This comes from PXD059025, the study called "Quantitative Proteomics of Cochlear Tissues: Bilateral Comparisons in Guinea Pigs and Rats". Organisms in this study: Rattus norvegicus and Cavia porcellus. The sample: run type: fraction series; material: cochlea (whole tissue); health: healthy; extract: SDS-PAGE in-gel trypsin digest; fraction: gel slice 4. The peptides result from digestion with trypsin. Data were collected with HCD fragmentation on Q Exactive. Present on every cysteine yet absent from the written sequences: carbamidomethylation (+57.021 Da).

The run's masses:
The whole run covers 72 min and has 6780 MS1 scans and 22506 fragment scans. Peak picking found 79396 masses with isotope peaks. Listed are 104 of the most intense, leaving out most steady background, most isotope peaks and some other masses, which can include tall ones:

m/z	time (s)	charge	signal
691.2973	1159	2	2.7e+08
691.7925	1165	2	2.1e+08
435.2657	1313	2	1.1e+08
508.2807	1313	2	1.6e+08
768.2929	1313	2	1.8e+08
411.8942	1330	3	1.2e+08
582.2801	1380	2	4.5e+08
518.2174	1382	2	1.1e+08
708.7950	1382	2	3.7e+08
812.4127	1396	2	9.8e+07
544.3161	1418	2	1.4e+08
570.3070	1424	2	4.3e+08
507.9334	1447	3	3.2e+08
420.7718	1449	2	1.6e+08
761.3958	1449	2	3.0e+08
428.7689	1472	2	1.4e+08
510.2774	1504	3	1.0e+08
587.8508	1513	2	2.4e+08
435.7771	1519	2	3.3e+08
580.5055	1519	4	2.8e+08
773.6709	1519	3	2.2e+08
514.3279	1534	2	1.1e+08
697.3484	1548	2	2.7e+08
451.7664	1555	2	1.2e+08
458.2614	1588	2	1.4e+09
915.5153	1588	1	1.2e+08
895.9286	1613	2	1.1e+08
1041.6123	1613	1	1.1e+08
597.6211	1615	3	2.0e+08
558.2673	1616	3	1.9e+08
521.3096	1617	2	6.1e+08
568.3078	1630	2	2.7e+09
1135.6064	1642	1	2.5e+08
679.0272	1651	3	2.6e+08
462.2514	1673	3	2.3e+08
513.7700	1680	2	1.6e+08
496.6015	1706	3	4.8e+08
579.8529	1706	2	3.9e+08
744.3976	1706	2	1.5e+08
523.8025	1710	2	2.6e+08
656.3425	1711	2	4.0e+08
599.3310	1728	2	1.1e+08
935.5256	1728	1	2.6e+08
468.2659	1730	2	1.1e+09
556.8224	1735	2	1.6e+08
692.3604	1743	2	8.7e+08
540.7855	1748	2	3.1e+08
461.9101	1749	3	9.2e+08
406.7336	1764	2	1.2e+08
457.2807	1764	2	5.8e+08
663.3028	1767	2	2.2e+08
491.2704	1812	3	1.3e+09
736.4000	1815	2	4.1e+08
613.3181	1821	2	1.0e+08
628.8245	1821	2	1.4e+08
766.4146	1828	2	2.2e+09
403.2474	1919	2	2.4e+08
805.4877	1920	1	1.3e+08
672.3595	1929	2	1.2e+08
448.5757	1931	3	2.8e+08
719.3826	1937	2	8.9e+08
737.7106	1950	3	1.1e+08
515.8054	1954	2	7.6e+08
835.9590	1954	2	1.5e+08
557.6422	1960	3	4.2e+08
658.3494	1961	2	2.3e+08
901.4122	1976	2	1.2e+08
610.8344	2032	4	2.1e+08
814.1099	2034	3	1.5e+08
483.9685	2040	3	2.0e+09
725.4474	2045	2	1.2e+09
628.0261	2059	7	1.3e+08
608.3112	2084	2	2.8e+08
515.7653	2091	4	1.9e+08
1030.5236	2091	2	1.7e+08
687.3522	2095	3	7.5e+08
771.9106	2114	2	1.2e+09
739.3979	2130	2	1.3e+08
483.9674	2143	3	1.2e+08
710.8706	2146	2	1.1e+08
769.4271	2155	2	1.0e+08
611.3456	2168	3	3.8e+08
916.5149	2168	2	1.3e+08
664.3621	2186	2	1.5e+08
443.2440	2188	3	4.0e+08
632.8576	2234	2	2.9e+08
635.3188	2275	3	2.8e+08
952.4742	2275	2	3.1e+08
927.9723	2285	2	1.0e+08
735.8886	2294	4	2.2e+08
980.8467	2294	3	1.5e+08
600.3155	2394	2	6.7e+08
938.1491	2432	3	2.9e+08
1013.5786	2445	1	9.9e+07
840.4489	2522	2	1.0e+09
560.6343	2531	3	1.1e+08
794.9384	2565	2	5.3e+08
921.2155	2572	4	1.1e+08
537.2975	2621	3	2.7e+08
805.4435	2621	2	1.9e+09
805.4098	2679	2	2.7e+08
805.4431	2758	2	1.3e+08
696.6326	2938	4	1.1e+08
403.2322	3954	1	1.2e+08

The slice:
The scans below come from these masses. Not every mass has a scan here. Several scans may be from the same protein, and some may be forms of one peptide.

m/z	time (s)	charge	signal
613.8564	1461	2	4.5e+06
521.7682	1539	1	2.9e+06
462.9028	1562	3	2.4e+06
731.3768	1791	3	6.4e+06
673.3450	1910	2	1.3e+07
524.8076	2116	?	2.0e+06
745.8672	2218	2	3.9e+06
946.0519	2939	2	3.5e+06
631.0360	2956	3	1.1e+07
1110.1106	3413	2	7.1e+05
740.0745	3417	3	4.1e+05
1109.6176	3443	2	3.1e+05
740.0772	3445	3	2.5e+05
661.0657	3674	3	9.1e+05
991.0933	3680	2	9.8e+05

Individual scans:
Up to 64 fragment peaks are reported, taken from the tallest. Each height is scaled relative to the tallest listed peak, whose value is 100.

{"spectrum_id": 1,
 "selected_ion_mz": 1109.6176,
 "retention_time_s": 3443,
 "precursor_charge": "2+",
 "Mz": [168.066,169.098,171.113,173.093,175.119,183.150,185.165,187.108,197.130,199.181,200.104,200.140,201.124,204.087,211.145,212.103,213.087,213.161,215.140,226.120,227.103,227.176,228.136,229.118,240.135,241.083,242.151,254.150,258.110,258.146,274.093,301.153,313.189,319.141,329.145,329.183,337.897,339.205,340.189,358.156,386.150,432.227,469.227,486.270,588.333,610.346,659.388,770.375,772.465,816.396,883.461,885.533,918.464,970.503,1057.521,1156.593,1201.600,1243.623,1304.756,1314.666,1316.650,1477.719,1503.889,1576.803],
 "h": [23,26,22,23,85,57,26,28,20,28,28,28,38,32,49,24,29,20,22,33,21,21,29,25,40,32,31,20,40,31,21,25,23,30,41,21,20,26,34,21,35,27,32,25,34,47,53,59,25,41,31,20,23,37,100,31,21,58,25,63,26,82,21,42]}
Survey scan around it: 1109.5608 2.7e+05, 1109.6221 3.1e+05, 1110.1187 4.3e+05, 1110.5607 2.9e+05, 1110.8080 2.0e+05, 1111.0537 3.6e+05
Proposed peptide: TAQEADVSLTAFVLIALQEAK
Confidence: strong, 90%
Next best: none found
From: Complement C3 (C3, P12387)
Marked peaks: {"y5": 588.33, "y6": 659.39, "y7": 772.47, "y8": 885.53, "y14": 1503.89, "b2": 173.09, "b3": 301.15, "y2-H2O": 200.14, "y2-NH3": 201.12, "y3-H2O": 329.18, "b13-NH3": 1316.65}

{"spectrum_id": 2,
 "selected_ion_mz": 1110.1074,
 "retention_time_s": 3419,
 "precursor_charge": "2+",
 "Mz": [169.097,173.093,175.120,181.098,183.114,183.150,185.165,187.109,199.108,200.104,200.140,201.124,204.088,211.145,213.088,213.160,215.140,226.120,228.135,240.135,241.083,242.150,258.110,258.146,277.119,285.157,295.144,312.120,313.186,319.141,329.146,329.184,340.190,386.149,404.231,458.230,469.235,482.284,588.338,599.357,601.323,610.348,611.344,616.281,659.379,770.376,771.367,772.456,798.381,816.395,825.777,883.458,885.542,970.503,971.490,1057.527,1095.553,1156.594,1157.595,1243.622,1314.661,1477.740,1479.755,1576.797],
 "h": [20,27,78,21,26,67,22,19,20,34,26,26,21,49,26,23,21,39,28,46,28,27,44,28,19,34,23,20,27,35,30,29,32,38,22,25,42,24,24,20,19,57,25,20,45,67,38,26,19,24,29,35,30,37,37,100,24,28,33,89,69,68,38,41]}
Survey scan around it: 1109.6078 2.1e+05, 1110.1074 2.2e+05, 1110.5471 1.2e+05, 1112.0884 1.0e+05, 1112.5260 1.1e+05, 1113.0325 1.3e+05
Proposed peptide: TAQEADVSLTAFVLIALQEAK as its M+1 isotope
Confidence: weak, 45%
Next best: TAQ[Deamidated]EADVSLTAFVLIALQEAK [very weak, 35%]; none of these [very weak, 20%]
From: Complement C3 (C3, P12387), if the peptide is right
Marked peaks (top candidate): {"y5": 588.34, "y6": 659.38, "y7": 772.46, "y8": 885.54, "b2": 173.09, "y2-H2O": 200.14, "y2-NH3": 201.12, "y3-H2O": 329.18, "y4-NH3": 458.23}

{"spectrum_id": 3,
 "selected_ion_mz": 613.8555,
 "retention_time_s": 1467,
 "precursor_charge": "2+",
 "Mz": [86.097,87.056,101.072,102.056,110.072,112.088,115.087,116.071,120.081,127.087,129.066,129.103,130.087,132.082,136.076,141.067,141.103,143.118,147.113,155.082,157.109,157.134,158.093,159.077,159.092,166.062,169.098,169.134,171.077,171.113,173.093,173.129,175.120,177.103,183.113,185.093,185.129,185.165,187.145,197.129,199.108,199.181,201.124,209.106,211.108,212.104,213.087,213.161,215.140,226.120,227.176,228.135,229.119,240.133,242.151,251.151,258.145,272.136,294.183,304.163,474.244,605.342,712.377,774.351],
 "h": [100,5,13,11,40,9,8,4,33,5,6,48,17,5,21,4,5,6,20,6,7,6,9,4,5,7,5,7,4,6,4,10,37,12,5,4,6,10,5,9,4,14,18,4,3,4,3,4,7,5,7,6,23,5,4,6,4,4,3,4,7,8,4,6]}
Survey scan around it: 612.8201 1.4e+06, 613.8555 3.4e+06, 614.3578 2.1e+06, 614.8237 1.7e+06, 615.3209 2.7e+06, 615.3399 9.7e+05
Proposed peptide: RQEALNLINR
Confidence: weak, 60%
Next best: none of these [weak, 40%]
From: Complement C3 (C3, P12387), if the peptide is right
Marked peaks: {"y1": 175.12, "b6": 712.38, "y1-H2O": 157.11, "y1-NH3": 158.09, "y2-NH3": 272.14, "precursor-NH3(2+)": 605.34, "imm(L/I)": 86.10, "imm(N)": 87.06, "imm(Q)": 101.07, "imm(E)": 102.06, "imm(R-NH3)": 112.09}

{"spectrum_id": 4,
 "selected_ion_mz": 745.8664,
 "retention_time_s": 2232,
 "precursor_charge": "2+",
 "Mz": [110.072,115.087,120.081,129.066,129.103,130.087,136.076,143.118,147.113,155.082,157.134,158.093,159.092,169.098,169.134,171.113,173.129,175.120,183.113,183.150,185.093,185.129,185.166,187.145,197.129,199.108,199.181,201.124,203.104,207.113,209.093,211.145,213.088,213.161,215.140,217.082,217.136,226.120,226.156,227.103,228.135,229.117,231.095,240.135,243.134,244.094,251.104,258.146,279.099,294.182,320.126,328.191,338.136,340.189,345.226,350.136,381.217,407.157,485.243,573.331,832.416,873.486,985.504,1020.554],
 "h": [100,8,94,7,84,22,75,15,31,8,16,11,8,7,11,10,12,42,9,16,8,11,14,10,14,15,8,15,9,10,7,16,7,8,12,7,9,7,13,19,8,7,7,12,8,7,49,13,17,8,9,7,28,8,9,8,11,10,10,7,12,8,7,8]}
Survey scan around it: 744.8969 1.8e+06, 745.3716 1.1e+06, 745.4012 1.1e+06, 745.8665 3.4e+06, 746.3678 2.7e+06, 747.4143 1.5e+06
Proposed peptide: DYAGVFTDAGLSFK
Confidence: very strong, 99%
Next best: none found
From: Complement C3 (C3, P12387)
Marked peaks: {"y1": 147.11, "y2": 294.18, "y3": 381.22, "y9": 985.50, "b2": 279.10, "b3": 350.14, "b4": 407.16, "y1-H2O": 129.10, "y1-NH3": 130.09, "a2": 251.10, "int. AGV": 228.14, "int. GLS-H2O": 240.14, "int. DAG": 244.09, "int. GLS": 258.15, "imm(F)": 120.08, "imm(Y)": 136.08}

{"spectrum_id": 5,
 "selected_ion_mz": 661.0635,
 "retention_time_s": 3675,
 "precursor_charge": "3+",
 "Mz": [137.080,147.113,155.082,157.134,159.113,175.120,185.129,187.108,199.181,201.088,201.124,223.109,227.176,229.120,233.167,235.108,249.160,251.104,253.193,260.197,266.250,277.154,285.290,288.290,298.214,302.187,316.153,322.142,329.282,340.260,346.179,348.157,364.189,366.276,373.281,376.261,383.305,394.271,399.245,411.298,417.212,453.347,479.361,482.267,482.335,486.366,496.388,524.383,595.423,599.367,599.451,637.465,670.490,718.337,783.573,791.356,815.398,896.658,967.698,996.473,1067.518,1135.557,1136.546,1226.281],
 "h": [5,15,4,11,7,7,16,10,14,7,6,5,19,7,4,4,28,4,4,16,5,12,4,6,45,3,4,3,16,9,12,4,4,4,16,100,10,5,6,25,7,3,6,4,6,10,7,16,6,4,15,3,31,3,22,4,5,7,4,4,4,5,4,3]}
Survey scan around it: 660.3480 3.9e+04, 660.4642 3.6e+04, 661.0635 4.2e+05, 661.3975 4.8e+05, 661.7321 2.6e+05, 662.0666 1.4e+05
Proposed peptide: LYSVEATSYALLALLLLK
Confidence: very strong, 99%
Next best: none found
From: Complement C3 (C3, P12387)
Marked peaks: {"y1": 147.11, "y2": 260.20, "y3": 373.28, "y4": 486.37, "y5": 599.45, "y6": 670.49, "y7": 783.57, "y8": 896.66, "y9": 967.70, "b2": 277.15, "b3": 364.19, "b3-H2O": 346.18, "b9-H2O": 996.47, "b10-H2O": 1067.52, "a2": 249.16, "int. ALL": 298.21, "int. SVE": 316.15, "int. SYA": 322.14, "int. LLL": 340.26, "int. LLAL": 411.30, "int. LLLL": 453.35}

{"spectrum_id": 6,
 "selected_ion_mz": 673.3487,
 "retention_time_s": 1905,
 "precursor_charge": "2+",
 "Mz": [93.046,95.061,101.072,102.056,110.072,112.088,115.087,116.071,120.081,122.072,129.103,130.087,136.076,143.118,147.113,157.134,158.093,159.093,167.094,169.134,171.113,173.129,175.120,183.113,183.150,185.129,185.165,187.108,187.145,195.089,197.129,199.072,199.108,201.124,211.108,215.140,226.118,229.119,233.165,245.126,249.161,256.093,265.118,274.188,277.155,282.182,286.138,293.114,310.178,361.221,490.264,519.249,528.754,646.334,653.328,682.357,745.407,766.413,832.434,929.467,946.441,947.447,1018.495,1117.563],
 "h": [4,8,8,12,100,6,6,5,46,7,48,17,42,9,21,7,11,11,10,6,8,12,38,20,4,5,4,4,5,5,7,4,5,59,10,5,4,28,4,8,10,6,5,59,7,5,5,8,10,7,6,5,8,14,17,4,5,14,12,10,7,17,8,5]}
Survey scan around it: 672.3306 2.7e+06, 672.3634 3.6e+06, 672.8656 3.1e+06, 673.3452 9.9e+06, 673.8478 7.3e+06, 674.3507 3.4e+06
Proposed peptide: EVVADSVWADVR
Confidence: very strong, 99%
Next best: none found
From: Complement C3 (C3, P12387)
Marked peaks: {"y1": 175.12, "y2": 274.19, "y5": 646.33, "y6": 745.41, "y7": 832.43, "y8": 947.45, "y9": 1018.50, "y10": 1117.56, "b2": 229.12, "y1-NH3": 158.09, "b2-H2O": 211.11, "b3-H2O": 310.18, "a1": 102.06, "a2": 201.12, "int. VAD": 286.14, "imm(R-NH3)": 112.09, "imm(W)": 159.09}

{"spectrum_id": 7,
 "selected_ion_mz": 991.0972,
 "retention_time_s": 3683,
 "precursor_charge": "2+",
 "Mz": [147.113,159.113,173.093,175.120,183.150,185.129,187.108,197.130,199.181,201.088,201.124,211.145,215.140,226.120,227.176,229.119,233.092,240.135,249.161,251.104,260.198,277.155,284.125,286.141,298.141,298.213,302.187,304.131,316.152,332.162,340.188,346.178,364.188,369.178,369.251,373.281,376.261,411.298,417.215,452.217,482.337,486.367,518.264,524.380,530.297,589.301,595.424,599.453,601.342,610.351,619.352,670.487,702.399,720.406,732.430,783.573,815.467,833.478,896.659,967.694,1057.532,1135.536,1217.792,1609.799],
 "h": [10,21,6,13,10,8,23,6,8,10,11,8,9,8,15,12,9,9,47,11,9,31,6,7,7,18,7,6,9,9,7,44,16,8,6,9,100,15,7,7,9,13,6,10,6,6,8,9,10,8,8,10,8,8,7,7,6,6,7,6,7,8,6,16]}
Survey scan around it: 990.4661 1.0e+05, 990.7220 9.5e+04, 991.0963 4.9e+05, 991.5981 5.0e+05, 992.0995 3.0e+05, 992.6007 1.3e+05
Same neutral mass as scan 5, in a different charge state and at about the same time. Recurring here: that scan's y2, y3, y4, y5, y6, y7, y8 and y9.
Proposed peptide: LYSVEATSYALLALLLLK
Confidence: very strong, 99%
Next best: none found
From: Complement C3 (C3, P12387)
Marked peaks: {"y1": 147.11, "y2": 260.20, "y3": 373.28, "y4": 486.37, "y5": 599.45, "y6": 670.49, "y7": 783.57, "y8": 896.66, "y9": 967.69, "y11": 1217.79, "b2": 277.16, "b3": 364.19, "b3-H2O": 346.18, "a2": 249.16, "int. SVE-H2O": 298.14, "int. ALL": 298.21, "int. SVE": 316.15, "int. ALLA": 369.25, "int. LLAL": 411.30}

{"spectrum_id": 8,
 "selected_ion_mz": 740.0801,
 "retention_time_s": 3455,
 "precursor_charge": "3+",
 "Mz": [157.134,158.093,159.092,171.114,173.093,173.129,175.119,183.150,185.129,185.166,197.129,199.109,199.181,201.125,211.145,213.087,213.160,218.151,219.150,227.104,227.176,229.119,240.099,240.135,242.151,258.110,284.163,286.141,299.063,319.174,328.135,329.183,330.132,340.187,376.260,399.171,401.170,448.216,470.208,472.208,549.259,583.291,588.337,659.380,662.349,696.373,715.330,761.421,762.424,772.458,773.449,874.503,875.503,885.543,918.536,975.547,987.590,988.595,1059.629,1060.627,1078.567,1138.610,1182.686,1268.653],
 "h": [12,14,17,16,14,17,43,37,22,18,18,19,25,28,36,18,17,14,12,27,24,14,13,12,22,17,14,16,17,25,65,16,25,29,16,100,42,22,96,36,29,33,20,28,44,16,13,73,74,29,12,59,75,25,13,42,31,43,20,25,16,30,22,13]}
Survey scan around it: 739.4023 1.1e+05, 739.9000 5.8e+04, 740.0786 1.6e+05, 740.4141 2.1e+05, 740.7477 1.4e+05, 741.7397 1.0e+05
The same neutral mass as scan 1, in a different charge state and at about the same time. Recurring here: scan 1's b2, y5, y6, y7 and y8.
Proposed peptide: TAQEADVSLTAFVLIALQEAK
Confidence: strong, 90%
Next best: none found
From: Complement C3 (C3, P12387)
Marked peaks: {"y2": 218.15, "y5": 588.34, "y6": 659.38, "y7": 772.46, "y8": 885.54, "b2": 173.09, "b7": 715.33, "y2-NH3": 201.13, "y3-H2O": 329.18}

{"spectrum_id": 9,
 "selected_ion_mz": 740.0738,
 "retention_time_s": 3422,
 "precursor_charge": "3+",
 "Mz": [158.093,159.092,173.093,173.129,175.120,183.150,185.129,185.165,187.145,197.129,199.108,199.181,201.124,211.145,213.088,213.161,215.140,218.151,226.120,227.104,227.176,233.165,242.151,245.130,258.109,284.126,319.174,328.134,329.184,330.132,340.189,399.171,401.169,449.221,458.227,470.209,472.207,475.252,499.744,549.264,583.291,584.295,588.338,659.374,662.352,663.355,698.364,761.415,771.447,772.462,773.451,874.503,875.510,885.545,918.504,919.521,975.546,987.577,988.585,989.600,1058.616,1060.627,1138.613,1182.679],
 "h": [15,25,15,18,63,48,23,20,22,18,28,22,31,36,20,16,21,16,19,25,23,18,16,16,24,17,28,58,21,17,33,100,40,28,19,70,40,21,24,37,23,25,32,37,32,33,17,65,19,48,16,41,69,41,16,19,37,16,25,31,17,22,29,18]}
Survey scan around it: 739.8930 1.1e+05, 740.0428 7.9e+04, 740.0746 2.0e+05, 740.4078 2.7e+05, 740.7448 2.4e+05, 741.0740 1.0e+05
The same precursor as scan 8. The peaks in common include scan 8's b2, y2, y5, y6, y7 and y8.
Proposed peptide: TAQEADVSLTAFVLIALQEAK
Confidence: strong, 90%
Next best: none found
From: Complement C3 (C3, P12387)
Marked peaks: {"y2": 218.15, "y4": 475.25, "y5": 588.34, "y6": 659.37, "y7": 772.46, "y8": 885.55, "b2": 173.09, "y2-NH3": 201.12, "y3-H2O": 329.18, "y4-NH3": 458.23, "b3-NH3": 284.13}

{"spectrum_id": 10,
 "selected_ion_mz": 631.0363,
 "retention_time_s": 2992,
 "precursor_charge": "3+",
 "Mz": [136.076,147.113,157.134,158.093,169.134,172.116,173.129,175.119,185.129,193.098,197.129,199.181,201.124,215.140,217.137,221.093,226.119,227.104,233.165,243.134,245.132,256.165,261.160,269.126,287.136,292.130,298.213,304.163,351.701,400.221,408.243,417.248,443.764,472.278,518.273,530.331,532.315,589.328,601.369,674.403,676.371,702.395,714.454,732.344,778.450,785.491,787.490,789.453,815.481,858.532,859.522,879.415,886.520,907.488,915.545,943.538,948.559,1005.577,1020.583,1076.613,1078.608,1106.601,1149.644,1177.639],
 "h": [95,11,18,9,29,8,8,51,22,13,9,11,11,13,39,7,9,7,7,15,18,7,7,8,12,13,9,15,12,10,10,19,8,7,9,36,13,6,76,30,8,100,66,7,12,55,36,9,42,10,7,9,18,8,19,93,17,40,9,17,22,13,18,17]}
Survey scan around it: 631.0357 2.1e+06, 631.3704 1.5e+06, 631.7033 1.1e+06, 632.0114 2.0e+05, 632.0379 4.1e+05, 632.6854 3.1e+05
Proposed peptide: RPYTLAIAGYALALLER
Confidence: very strong, 99%
Next best: none found
From: Complement C3 (C3, P12387)
Marked peaks: {"y1": 175.12, "y2": 304.16, "y3": 417.25, "y4": 530.33, "y5": 601.37, "y6": 714.45, "y7": 785.49, "y8": 948.56, "y9": 1005.58, "y10": 1076.61, "b4": 518.27, "b6": 702.40, "b6(2+)": 351.70, "b7": 815.48, "b7(2+)": 408.24, "b8": 886.52, "b8(2+)": 443.76, "b9": 943.54, "b9(2+)": 472.28, "b10": 1106.60, "b11": 1177.64, "b11(2+)": 589.33, "y1-NH3": 158.09, "y2-NH3": 287.14, "y3-NH3": 400.22, "a6": 674.40, "a7": 787.49, "a9": 915.55, "a10": 1078.61, "a11": 1149.64, "int. LA-CO": 157.13, "int. LA": 185.13, "int. GY-CO": 193.10, "int. TL-H2O": 197.13, "int. TL": 215.14, "int. GY": 221.09, "int. LE": 243.13, "int. AIA": 256.17, "int. AGY": 292.13, "int. LAI": 298.21, "imm(Y)": 136.08}

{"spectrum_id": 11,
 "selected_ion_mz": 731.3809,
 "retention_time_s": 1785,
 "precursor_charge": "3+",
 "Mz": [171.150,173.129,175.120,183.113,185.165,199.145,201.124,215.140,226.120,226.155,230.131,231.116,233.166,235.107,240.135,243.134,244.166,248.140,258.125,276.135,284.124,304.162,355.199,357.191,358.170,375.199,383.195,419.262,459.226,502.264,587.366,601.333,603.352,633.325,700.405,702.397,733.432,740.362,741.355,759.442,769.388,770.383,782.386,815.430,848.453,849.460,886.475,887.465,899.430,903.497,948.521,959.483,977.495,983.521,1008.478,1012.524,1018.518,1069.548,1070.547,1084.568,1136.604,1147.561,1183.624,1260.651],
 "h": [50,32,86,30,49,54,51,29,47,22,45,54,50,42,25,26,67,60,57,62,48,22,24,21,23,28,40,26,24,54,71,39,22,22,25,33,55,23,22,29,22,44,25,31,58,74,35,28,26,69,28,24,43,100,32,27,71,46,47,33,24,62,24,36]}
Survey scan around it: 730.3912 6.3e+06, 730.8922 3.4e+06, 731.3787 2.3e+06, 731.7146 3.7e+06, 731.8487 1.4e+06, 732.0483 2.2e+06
Proposed peptide: [Gln->pyro-Glu]-QTGETKILSASTIGPEGVHQR
Confidence: very weak, 35%
Next best: none of these [moderate, 65%]
From: PALM2 and AKAP2 fusion (A0A286XJ94), if the peptide is right
Marked peaks: {"y1": 175.12, "b10": 1012.52}
Another precursor seems to contribute: QFVTPADVVSGNPK, 2+, precursor 729.89. Ions: y2 244.17, b2 276.14, y5 502.26, y6 601.33, y8 815.43, y10 983.52, y11 1084.57, y12 1183.62

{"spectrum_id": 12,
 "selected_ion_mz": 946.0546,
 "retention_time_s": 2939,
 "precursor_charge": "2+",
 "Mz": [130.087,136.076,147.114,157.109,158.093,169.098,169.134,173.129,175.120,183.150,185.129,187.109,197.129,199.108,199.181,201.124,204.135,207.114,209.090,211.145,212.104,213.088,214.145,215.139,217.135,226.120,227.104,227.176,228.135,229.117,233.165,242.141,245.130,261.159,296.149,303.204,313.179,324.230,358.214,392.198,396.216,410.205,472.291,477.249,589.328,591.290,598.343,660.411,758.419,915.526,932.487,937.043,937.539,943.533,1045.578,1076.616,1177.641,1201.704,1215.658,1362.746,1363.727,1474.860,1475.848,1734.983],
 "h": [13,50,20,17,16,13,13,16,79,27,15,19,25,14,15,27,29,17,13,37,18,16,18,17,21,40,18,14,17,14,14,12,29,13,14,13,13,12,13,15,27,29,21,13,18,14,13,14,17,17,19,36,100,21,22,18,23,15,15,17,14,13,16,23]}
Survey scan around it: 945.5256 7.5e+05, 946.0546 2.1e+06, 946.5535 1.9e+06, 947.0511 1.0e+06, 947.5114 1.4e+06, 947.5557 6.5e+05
Same neutral mass as scan 10, in a different charge state. Recurring here: scan 10's b9, b11, b11(2+), y1 and y10.
Proposed peptide: RPYTLAIAGYALALLER
Confidence: strong, 90%
Next best: none found
From: Complement C3 (C3, P12387)
Marked peaks: {"y1": 175.12, "y10": 1076.62, "y16": 1734.98, "b9": 943.53, "b11": 1177.64, "b11(2+)": 589.33, "b14": 1474.86, "y1-H2O": 157.11, "y1-NH3": 158.09, "precursor-H2O(2+)": 937.04, "precursor-NH3(2+)": 937.54, "imm(Y)": 136.08}

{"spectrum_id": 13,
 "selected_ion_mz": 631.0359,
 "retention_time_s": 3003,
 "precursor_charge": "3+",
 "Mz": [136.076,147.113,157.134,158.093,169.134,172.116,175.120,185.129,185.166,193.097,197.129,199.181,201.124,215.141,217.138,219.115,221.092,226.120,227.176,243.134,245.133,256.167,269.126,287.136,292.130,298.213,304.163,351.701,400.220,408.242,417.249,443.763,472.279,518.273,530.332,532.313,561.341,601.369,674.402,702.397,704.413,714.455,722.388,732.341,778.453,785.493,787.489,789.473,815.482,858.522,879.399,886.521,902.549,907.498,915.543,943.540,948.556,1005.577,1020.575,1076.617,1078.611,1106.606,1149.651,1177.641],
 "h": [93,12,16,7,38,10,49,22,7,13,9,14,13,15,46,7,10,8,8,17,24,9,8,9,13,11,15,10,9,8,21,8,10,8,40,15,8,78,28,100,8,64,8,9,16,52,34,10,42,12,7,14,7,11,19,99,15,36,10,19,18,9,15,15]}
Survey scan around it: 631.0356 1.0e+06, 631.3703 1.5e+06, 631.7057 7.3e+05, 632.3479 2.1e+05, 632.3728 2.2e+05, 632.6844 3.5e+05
Same precursor as scan 10 and at about the same time. The peaks in common include scan 10's y3, y4, y5, y6, y7, y8, y9 and y10.
Proposed peptide: RPYTLAIAGYALALLER
Confidence: very strong, 99%
Next best: none found
From: Complement C3 (C3, P12387)
Marked peaks: {"y1": 175.12, "y2": 304.16, "y3": 417.25, "y4": 530.33, "y5": 601.37, "y6": 714.46, "y7": 785.49, "y8": 948.56, "y9": 1005.58, "y10": 1076.62, "b4": 518.27, "b6": 702.40, "b6(2+)": 351.70, "b7": 815.48, "b7(2+)": 408.24, "b8": 886.52, "b8(2+)": 443.76, "b9": 943.54, "b9(2+)": 472.28, "b10": 1106.61, "b11": 1177.64, "y1-NH3": 158.09, "y2-NH3": 287.14, "y3-NH3": 400.22, "a6": 674.40, "a7": 787.49, "a8": 858.52, "a9": 915.54, "a10": 1078.61, "a11": 1149.65, "int. LA-CO": 157.13, "int. LA": 185.13, "int. GY-CO": 193.10, "int. TL-H2O": 197.13, "int. LL-CO": 199.18, "int. TL": 215.14, "int. GY": 221.09, "int. LL": 227.18, "int. LE": 243.13, "int. AIA": 256.17, "int. AGY": 292.13, "int. LAI": 298.21, "imm(Y)": 136.08}

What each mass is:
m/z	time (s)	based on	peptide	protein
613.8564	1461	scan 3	RQEALNLINR (uncertain)	C3, if the peptide is right
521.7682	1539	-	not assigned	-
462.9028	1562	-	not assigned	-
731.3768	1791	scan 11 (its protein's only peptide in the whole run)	[Gln->pyro-Glu]-QTGETKILSASTIGPEGVHQR (only a guess)	PALM2 and AKAP2 fusion (A0A286XJ94), if the peptide is right (rests on one peptide)
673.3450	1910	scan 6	EVVADSVWADVR	C3
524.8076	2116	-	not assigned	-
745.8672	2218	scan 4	DYAGVFTDAGLSFK	C3
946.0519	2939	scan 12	RPYTLAIAGYALALLER	C3
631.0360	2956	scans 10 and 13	RPYTLAIAGYALALLER	C3
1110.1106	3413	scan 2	TAQEADVSLTAFVLIALQEAK as its M+1 isotope (only a guess)	C3, if the peptide is right
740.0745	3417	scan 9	TAQEADVSLTAFVLIALQEAK	C3
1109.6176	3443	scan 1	TAQEADVSLTAFVLIALQEAK	C3
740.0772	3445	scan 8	TAQEADVSLTAFVLIALQEAK	C3
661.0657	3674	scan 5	LYSVEATSYALLALLLLK	C3
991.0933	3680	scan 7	LYSVEATSYALLALLLLK	C3

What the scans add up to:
- Scans 1, 4, 5, 6, 7, 8, 9, 10, 12 and 13: 5 peptides of Complement C3 (C3, P12387). These scans cover residues 543-554, 637-650, 1140-1160, 1190-1206 and 1232-1249 of its 1666 residues. Scans 2 and 3 may belong here too.